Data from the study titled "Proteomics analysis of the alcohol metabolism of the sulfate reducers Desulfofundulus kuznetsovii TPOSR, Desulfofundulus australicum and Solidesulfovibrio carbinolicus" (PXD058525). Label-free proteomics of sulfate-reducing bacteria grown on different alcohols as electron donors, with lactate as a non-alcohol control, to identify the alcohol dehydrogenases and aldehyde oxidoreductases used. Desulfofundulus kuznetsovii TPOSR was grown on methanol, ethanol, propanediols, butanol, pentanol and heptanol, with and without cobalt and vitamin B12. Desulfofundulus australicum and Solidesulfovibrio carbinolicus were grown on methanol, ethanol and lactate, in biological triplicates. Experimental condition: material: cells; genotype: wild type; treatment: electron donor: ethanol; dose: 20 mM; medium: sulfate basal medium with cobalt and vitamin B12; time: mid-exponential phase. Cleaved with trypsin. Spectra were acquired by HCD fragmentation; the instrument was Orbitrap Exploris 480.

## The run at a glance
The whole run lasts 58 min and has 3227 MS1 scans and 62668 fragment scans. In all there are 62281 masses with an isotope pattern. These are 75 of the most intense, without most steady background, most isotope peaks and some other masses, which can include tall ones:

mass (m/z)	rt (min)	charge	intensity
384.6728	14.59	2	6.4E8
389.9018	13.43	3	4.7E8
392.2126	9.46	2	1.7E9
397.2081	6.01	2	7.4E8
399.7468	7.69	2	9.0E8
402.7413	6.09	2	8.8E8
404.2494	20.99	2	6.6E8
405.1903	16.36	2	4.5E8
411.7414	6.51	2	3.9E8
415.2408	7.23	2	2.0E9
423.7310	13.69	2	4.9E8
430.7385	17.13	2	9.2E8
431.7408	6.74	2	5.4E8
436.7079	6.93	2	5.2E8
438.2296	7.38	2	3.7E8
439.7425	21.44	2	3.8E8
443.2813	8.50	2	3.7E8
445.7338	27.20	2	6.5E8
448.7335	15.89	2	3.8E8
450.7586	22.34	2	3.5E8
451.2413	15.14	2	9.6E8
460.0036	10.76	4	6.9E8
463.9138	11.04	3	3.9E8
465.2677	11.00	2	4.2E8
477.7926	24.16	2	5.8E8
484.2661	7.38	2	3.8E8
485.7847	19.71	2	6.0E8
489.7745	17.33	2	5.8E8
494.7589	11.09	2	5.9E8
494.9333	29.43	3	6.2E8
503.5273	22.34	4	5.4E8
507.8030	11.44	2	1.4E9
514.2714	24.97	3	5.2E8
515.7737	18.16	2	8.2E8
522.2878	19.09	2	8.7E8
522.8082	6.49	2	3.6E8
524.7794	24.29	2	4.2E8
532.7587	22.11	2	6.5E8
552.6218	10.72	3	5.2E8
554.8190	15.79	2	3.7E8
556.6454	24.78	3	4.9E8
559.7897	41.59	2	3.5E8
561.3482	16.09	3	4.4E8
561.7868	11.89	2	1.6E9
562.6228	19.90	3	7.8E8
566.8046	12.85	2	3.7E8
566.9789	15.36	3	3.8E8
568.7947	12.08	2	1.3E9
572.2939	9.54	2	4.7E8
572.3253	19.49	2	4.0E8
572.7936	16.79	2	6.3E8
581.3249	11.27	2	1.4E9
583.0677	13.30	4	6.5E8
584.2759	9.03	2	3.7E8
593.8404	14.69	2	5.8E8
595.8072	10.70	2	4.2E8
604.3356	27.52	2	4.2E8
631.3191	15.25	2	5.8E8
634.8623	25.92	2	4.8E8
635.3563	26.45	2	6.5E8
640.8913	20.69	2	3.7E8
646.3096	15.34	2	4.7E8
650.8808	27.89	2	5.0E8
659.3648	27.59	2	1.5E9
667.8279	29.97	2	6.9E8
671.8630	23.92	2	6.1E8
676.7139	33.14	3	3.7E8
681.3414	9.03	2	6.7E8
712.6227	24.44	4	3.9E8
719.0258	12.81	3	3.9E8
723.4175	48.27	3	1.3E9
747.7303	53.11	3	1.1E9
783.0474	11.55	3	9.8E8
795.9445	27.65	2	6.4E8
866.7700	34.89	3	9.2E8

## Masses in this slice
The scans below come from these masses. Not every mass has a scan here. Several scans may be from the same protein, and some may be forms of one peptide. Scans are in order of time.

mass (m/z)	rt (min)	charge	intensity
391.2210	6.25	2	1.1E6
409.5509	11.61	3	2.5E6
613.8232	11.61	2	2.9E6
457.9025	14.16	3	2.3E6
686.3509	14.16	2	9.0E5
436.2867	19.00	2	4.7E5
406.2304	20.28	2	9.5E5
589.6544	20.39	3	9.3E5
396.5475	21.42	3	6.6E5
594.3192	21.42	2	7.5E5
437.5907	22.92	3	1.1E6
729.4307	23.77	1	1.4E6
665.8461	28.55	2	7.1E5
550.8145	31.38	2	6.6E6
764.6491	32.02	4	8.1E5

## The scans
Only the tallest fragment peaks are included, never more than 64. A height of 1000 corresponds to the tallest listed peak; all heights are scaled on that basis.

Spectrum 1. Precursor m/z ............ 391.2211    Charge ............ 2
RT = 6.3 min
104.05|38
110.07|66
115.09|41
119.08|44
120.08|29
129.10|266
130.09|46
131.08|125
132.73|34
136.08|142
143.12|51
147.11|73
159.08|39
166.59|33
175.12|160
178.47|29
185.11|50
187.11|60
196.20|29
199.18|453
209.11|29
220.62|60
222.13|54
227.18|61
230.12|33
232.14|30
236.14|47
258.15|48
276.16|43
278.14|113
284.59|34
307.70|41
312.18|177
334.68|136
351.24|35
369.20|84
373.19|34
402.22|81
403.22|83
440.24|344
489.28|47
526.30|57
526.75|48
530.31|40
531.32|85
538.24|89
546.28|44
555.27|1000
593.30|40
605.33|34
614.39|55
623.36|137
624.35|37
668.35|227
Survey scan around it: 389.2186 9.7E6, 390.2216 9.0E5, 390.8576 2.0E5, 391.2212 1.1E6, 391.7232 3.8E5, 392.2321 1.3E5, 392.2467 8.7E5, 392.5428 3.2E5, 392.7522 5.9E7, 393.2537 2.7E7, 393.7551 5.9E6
Best candidate: LIDAHGR, 99%
Annotated peaks: imm H (110.07) | y1 (175.12) | a2 (199.18) | int(AH) (209.11) | y4++ (220.62) | b2 (227.18) | y2 (232.14) | y5++ (278.14) | y6++ (334.68) | y3 (369.20) | y4 (440.24) | y5-NH3 (538.24) | y5 (555.27) | y6 (668.35)

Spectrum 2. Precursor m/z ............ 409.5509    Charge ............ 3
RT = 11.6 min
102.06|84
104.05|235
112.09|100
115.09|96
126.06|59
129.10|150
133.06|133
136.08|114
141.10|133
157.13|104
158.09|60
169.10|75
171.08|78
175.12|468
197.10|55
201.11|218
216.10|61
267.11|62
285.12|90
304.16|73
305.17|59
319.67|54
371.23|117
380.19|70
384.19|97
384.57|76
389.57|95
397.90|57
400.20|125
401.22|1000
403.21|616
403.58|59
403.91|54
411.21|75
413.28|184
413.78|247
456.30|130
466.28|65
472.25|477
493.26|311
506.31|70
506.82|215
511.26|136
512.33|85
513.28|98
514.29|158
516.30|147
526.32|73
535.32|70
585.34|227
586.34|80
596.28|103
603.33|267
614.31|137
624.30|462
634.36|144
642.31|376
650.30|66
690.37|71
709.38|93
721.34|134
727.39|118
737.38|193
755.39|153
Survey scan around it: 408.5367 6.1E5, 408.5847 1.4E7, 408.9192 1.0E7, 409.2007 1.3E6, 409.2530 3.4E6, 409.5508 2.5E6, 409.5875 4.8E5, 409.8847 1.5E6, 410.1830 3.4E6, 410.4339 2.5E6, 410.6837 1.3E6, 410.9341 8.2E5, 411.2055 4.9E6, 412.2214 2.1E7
Best candidate: EARPGMLAPER, 99%
Annotated peaks: a1 (102.06) | imm M (104.05) | imm R-NH3 (112.09) | int(AP-CO) (141.10) | y1-NH3 (158.09) | int(AP) (169.10) | y1 (175.12) | y3++ (201.11) | y2 (304.16) | y3-NH3 (384.19) | y3 (401.22) | y4 (472.25) | b5-H2O (493.26) | b5 (511.26) | y5 (585.34) | a6 (614.31) | b6-H2O (624.30) | b6 (642.31) | a7 (727.39) | b7-H2O (737.38) | b7 (755.39)

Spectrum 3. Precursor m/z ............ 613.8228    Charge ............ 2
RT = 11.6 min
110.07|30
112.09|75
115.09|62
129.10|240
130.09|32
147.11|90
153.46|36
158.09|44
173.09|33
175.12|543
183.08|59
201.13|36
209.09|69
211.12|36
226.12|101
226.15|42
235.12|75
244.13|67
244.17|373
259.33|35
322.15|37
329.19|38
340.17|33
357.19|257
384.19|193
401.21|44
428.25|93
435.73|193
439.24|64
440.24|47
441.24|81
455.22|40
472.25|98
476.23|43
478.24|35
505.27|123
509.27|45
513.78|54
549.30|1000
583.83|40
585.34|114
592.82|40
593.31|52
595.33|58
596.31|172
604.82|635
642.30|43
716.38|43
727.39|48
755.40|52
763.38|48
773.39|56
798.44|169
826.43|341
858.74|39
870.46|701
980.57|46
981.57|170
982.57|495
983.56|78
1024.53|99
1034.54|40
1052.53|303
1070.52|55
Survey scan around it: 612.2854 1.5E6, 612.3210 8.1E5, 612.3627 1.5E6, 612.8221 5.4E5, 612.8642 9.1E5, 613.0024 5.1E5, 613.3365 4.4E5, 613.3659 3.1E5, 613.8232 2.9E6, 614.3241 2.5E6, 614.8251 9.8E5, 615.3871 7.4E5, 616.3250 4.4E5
The same neutral mass as scan 2, in a different charge state and at about the same time. Recurring here: scan 2's b6, b7, y1, y3, y4 and y5.
Best candidate: EARPGMLAPER, 99%
Annotated peaks: imm R-NH3 (112.09) | y1-NH3 (158.09) | a2 (173.09) | y1 (175.12) | b2-H2O (183.08) | a3 (329.19) | b3-NH3 (340.17) | b3 (357.19) | y3-NH3 (384.19) | y3 (401.21) | y8++ (435.73) | y4-NH3 (455.22) | y4 (472.25) | y9-NH3++ (505.27) | y9++ (513.78) | y10++ (549.30) | y5 (585.34) | precursor-H2O++ (604.82) | b6 (642.30) | y6 (716.38) | b7 (755.40) | y7 (773.39) | a8 (798.44) | b8 (826.43) | y8 (870.46) | a10 (1024.53) | b10 (1052.53)

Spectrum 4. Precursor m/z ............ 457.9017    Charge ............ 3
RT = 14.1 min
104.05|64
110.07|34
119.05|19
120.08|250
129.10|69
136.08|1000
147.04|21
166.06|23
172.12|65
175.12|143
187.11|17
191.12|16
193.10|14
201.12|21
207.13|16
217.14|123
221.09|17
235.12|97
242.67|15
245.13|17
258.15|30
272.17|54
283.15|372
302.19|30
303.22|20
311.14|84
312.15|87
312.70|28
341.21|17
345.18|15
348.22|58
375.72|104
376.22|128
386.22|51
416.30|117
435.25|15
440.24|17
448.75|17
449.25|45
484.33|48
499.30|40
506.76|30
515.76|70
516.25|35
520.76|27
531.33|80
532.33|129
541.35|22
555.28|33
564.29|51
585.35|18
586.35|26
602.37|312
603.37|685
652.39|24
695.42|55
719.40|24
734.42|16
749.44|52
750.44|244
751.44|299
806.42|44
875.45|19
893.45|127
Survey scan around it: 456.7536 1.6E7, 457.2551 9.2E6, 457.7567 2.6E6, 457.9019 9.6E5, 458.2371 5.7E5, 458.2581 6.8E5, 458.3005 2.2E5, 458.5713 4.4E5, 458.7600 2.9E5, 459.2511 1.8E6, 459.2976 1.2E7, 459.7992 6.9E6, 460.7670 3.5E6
Best candidate: MLPHSSGYINPR, 99%
Annotated peaks: imm M (104.05) | imm H (110.07) | imm Y (136.08) | y1 (175.12) | a2 (217.14) | b2 (245.13) | y3 (386.22) | y4 (499.30) | y9-H2O++ (506.76) | y9++ (515.76) | y10-H2O++ (555.28) | y10++ (564.29) | y7 (806.42) | y8 (893.45)
Likely interfering peptide: YFADLKR, 2+, precursor 456.75. Ions: y2 (303.22) | b2 (311.14) | y3 (416.30) | y4 (531.33) | y5 (602.37) | y6 (749.44)

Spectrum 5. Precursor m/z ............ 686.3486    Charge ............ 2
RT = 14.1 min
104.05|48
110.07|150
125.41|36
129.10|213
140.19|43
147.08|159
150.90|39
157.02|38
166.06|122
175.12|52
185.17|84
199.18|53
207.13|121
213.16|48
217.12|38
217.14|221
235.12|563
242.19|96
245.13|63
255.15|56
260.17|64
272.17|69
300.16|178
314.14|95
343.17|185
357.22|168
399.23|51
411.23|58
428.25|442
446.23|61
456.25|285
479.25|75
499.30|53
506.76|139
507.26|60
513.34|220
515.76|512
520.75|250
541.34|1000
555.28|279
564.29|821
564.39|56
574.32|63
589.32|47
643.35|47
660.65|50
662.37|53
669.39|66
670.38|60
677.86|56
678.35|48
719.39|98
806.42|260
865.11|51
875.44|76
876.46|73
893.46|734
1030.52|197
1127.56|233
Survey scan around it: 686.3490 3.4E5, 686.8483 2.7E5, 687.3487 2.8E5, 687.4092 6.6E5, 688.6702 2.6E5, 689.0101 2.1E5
The same neutral mass as scan 4, at another charge and at about the same time. Recurring here: scan 4's b2, y1, y4, y7, y8, y9++ and y10++.
Best candidate: MLPHSSGYINPR, 99%
Annotated peaks: imm M (104.05) | imm H (110.07) | y1 (175.12) | int(PH-CO) (207.13) | a2 (217.14) | int(PH) (235.12) | b2 (245.13) | y2-NH3 (255.15) | y2 (272.17) | b4 (479.25) | y4 (499.30) | y9-H2O++ (506.76) | y9++ (515.76) | y10-H2O++ (555.28) | y10++ (564.29) | y5 (662.37) | y6 (719.39) | y7 (806.42) | y8-H2O (875.44) | y8 (893.46) | y9 (1030.52) | y10 (1127.56)

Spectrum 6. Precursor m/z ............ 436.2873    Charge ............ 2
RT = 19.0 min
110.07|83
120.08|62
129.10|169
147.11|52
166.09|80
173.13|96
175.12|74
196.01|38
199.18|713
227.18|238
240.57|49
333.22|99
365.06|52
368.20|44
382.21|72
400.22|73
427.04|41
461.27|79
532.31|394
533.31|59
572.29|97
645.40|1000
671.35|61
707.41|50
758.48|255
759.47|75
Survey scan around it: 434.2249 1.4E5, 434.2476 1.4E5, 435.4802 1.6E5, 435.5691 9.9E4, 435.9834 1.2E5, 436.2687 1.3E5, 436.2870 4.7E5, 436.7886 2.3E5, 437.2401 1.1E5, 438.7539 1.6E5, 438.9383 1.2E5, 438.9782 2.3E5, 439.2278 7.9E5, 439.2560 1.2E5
Best candidate: LLLAQSVK, 99%
Annotated peaks: y1-H2O (129.10) | y1 (147.11) | a2 (199.18) | b2 (227.18) | y3 (333.22) | y4 (461.27) | y5 (532.31) | y6 (645.40) | y7 (758.48)

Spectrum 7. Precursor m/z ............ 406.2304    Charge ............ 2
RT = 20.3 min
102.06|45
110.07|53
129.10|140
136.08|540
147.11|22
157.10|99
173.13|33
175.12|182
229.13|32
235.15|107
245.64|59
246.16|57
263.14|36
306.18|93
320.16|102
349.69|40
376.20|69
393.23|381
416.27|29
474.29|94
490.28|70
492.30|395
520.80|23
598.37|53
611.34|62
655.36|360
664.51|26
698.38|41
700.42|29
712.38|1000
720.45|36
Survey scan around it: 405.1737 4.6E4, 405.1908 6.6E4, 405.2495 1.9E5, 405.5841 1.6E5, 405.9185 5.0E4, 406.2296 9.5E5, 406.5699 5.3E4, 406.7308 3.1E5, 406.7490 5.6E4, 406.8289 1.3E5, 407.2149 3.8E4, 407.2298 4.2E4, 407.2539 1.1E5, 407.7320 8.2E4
Best candidate: VGYVFAR, 99%
Annotated peaks: a2 (129.10) | imm Y (136.08) | b2 (157.10) | y1 (175.12) | y2-NH3 (229.13) | int(YV-CO) (235.15) | y2 (246.16) | int(YV) (263.14) | b3 (320.16) | y3-NH3 (376.20) | y3 (393.23) | y4-H2O (474.29) | y4 (492.30) | y5 (655.36) | y6 (712.38)

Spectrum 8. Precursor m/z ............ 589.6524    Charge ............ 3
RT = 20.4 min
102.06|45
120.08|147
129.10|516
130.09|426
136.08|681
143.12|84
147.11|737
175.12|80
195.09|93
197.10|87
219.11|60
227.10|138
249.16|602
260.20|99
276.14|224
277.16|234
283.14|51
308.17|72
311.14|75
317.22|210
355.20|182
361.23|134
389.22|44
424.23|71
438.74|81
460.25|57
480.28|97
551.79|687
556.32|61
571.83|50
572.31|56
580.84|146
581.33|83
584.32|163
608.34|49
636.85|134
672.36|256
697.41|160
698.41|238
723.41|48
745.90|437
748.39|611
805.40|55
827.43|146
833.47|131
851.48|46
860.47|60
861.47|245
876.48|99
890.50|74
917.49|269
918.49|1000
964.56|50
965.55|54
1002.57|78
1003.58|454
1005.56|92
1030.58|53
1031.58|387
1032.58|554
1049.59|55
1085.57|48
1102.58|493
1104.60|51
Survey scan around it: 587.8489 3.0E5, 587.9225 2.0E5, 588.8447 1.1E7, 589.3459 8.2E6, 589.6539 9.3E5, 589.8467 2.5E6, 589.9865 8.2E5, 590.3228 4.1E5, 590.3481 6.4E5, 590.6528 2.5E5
Best candidate: IYFAGLPEKPANGPHR, 99%
Annotated peaks: imm E (102.06) | imm F (120.08) | imm Y (136.08) | y1 (175.12) | a2 (249.16) | int(FAG) (276.14) | b2 (277.16) | int(PEK) (355.20) | int(FAGL) (389.22) | b3 (424.23) | y8++ (438.74) | y10++ (551.79) | y11++ (608.34) | y12++ (636.85) | y13++ (672.36) | y14++ (745.90) | y7 (748.39) | y15++ (827.43) | y8 (876.48) | y10 (1102.58)
Likely interfering peptide: GRLQELYGIK, 2+, precursor 588.85. Ions: y1 (147.11) | y2 (260.20) | y3 (317.22) | y4 (480.28) | b5 (584.32) | b6 (697.41) | b7 (860.47) | b8 (917.49)

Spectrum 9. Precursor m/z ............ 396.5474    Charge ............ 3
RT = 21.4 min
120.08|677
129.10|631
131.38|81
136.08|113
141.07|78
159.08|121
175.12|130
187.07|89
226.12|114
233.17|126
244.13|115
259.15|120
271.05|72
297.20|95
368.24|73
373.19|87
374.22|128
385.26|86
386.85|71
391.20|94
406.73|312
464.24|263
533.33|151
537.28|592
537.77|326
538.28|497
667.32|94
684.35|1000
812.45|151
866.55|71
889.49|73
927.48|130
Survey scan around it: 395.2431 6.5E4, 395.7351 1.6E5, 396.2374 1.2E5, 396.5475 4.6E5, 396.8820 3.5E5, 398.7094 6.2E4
Best candidate: IFDKFYQAR, 99%
Annotated peaks: imm F (120.08) | imm Y (136.08) | y1 (175.12) | a2 (233.17) | b4-NH3++ (244.13) | y3 (374.22) | y6++ (406.73) | y7++ (464.24) | y4 (537.28) | y8++ (537.77) | y5-NH3 (667.32) | y5 (684.35) | y6 (812.45) | y7 (927.48)

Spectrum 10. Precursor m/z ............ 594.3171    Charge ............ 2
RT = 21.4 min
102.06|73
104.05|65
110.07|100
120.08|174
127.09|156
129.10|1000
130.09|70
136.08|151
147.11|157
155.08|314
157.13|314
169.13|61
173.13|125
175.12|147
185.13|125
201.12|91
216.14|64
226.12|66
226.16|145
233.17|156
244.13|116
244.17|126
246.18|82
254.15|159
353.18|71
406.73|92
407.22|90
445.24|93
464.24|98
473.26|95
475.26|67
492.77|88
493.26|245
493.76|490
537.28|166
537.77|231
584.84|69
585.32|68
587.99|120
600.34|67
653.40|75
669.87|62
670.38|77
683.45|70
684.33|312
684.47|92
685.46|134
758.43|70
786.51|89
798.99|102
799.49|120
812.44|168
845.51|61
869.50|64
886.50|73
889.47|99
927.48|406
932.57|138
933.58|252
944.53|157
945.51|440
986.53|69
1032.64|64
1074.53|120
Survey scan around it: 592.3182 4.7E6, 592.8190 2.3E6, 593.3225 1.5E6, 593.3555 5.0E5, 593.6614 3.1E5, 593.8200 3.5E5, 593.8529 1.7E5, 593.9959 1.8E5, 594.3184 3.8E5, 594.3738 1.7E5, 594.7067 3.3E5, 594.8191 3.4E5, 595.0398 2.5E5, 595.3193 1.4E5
The same neutral mass as scan 9, at another charge and at about the same time. Shared peaks include that scan's y1, y4, y6, y6++, y7, y7++ and y8++.
Best candidate: IFDKFYQAR, 99%
Annotated peaks: imm F (120.08) | imm Y (136.08) | y1 (175.12) | a2 (233.17) | b4-NH3++ (244.13) | y6++ (406.73) | y7++ (464.24) | y4 (537.28) | y8++ (537.77) | y5 (684.33) | y6 (812.44) | y7 (927.48) | y8 (1074.53)

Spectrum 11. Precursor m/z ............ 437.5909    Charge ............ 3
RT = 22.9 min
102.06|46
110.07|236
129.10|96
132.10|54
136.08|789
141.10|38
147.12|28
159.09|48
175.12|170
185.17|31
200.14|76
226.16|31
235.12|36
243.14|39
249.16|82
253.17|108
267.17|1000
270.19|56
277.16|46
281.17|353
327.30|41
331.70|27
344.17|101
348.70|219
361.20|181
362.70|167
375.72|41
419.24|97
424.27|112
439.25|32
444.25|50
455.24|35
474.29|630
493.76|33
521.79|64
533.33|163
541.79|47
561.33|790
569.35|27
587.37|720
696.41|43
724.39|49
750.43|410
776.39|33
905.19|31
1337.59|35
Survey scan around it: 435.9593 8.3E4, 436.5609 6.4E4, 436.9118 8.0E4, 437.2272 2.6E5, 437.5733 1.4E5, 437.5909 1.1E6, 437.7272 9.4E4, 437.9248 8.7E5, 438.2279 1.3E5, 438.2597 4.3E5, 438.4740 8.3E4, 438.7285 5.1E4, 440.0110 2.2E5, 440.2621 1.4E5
Best candidate: LRPGHYLLWR, 99%
Annotated peaks: imm H (110.07) | imm Y (136.08) | imm W (159.09) | y1 (175.12) | int(YL-CO) (249.16) | b2-NH3 (253.17) | b2 (270.19) | int(YL) (277.16) | b5++ (281.17) | y2-NH3 (344.17) | y2 (361.20) | b6++ (362.70) | y5++ (375.72) | b7++ (419.24) | b4 (424.27) | y6++ (444.25) | y3 (474.29) | a5 (533.33) | b5 (561.33) | y4 (587.37) | b6 (724.39) | y5 (750.43)

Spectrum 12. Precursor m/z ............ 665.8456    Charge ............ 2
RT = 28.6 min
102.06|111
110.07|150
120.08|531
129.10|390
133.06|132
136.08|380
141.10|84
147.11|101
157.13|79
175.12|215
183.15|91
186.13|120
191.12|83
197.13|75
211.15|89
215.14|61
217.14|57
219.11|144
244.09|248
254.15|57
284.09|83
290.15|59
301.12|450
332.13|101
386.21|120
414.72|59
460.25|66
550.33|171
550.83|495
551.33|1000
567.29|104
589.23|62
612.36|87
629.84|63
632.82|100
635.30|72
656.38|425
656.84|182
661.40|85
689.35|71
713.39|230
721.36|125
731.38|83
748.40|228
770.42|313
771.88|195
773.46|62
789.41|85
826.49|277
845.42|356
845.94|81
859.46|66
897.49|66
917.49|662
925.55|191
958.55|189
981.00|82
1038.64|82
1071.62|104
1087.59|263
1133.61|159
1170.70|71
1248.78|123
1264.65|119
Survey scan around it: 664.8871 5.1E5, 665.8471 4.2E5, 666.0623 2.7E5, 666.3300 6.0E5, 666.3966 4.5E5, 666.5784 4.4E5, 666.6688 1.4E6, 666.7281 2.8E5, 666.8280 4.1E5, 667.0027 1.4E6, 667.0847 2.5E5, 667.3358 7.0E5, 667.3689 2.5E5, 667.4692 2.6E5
Best candidate: DQGIFNPVEVGR, 99%
Annotated peaks: imm E (102.06) | imm F (120.08) | y1 (175.12) | b2 (244.09) | b3-NH3 (284.09) | b3 (301.12) | y4 (460.25) | y6 (656.38) | precursor-H2O++ (656.84) | y7 (770.42) | y8 (917.49) | y10 (1087.59)
Likely interfering peptide: GKTYANIPIIVITGHTGLK, 3+, precursor 666.06. Ions: y1 (147.11) | b2 (186.13) | y7 (713.39) | b7 (748.40) | y9 (925.55) | b9 (958.55) | y10 (1038.64) | b10 (1071.62) | b11 (1170.70) | y12 (1248.78)

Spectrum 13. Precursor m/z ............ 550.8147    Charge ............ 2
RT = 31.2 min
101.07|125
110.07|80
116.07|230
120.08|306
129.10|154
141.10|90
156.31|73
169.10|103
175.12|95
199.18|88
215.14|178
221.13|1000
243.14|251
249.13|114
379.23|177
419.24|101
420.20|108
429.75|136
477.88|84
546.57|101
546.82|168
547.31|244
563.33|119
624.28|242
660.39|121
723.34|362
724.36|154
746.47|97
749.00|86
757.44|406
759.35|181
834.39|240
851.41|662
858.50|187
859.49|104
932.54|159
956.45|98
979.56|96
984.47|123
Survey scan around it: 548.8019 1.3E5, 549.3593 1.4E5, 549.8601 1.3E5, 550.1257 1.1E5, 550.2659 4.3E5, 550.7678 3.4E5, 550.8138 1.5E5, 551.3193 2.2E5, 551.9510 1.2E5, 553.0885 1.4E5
Best candidate: LETPIGALMR, 99%
Annotated peaks: y1 (175.12) | a2 (215.14) | b2 (243.14) | y7++ (379.23) | y3 (419.24) | y8++ (429.75) | y5 (547.31) | y6 (660.39) | y7 (757.44) | y8 (858.50)

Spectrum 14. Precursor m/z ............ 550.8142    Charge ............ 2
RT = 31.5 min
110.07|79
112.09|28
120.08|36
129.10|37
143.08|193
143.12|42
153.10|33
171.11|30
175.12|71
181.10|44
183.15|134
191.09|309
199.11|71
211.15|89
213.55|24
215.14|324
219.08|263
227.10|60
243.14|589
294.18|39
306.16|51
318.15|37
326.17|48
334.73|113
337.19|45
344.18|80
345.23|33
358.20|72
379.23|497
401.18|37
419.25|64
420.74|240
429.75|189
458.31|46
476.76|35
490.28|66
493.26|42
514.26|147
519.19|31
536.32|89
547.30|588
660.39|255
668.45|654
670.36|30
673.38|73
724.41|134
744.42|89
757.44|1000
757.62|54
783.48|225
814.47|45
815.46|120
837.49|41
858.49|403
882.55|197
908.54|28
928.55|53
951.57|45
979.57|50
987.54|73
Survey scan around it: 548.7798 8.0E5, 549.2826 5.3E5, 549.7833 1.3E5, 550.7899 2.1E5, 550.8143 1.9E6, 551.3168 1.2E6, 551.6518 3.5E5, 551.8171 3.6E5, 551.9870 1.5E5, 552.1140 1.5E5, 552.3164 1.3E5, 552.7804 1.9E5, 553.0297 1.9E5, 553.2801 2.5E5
Same precursor as scan 13 and at about the same time. The peaks in common include that scan's y1, y3, y5, y6, y7, y7++, y8 and y8++.
Best candidate: LETPIGALMR, 99%
Annotated peaks: imm R-NH3 (112.09) | int(IG-CO) (143.12) | int(IG) (171.11) | y1 (175.12) | int(TP-H2O) (181.10) | int(PI-CO) (183.15) | int(TP) (199.11) | int(PI) (211.15) | a2 (215.14) | b2 (243.14) | y2 (306.16) | b3-H2O (326.17) | b3 (344.18) | y7++ (379.23) | y3 (419.25) | y8-H2O++ (420.74) | y8++ (429.75) | y4 (490.28) | y5 (547.30) | y6 (660.39) | y7 (757.44) | y8 (858.49) | y9 (987.54)
Likely interfering peptide: REDIPILAAHFLTR, 3+, precursor 551.32. Ions: b3 (401.18) | b4 (514.26) | y4 (536.32) | y5 (673.38) | b6 (724.41) | y6 (744.42) | y7 (815.46) | b7 (837.49) | y8 (928.55) | b9 (979.57)

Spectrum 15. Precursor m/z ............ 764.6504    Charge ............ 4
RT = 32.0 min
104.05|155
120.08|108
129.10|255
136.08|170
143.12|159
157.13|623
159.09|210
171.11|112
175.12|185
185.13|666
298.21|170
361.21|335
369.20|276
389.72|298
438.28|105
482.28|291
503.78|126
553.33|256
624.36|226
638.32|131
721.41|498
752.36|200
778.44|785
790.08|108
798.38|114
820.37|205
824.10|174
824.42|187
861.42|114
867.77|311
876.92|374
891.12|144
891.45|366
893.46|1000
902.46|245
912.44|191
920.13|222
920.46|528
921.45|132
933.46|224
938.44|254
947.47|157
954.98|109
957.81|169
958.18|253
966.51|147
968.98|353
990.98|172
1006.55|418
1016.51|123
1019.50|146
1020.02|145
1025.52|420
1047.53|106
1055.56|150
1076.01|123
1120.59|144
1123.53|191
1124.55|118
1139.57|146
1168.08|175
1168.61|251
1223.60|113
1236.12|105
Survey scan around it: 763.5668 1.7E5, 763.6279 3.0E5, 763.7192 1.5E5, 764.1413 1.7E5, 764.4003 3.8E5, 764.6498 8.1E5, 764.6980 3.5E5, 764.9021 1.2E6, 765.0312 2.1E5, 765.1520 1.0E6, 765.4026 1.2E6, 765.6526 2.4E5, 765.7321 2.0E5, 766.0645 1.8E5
Best candidate: ALLSAMTGAMAHRGPDGEGLLIDGPAALGHR, 99%
Annotated peaks: imm M (104.05) | int(GL-CO) (143.12) | a2 (157.13) | int(GL) (171.11) | y1 (175.12) | b2 (185.13) | b3 (298.21) | y7++ (361.21) | y3 (369.20) | y8++ (389.72) | b5-H2O (438.28) | y4 (482.28) | y10++ (503.78) | y5 (553.33) | y6 (624.36) | y7 (721.41) | y8 (778.44) | y24+++ (790.08) | y27+++ (891.12) | y27+++ 13C (891.45) | y9 (893.46) | b19++ (912.44) | y28+++ (920.13) | y28+++ 13C (920.46) | b10 (947.47) | y29+++ (957.81) | b20++ (968.98) | y10 (1006.55) | b21-H2O++ (1016.51) | b21++ (1025.52) | y22++ (1120.59) | b23++ (1139.57) | b24++ (1168.08)

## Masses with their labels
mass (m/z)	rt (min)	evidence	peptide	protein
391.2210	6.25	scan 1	LIDAHGR	Biopolymer transporter Tol (A0A4P6HLT8)
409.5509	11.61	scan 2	EARPGMLAPER	asnB
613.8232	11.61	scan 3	EARPGMLAPER	asnB
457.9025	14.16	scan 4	MLPHSSGYINPR	asnB
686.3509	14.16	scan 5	MLPHSSGYINPR	asnB
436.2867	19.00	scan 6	LLLAQSVK	asnB
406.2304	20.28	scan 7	VGYVFAR	asnB
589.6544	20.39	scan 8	IYFAGLPEKPANGPHR	Biopolymer transporter Tol (A0A4P6HLT8)
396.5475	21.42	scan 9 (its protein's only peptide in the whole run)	IFDKFYQAR	histidine kinase (A0A4P6HRG1) (rests on one peptide)
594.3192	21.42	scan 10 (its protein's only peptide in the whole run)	IFDKFYQAR	histidine kinase (A0A4P6HRG1) (rests on one peptide)
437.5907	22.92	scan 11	LRPGHYLLWR	asnB
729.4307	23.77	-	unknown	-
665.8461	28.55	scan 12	DQGIFNPVEVGR	asnB
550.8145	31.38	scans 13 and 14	LETPIGALMR	asnB
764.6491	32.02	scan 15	ALLSAMTGAMAHRGPDGEGLLIDGPAALGHR	asnB

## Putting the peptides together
- Scans 1 and 8: 2 peptides of Biopolymer transporter Tol (C3Y92_06515, A0A4P6HLT8, Solidesulfovibrio carbinolicus). These scans cover residues 269-275 and 362-377 of its 403 residues.
- Scans 2, 3, 4, 5, 6, 7, 11, 12, 13, 14 and 15: 8 peptides of asparagine synthase (glutamine-hydrolyzing) (asnB, A0A4P6HH42, Solidesulfovibrio carbinolicus). These scans cover residues 23-53, 177-186, 206-215, 247-254, 406-417, 453-463, 484-490 and 590-601 of its 636 residues.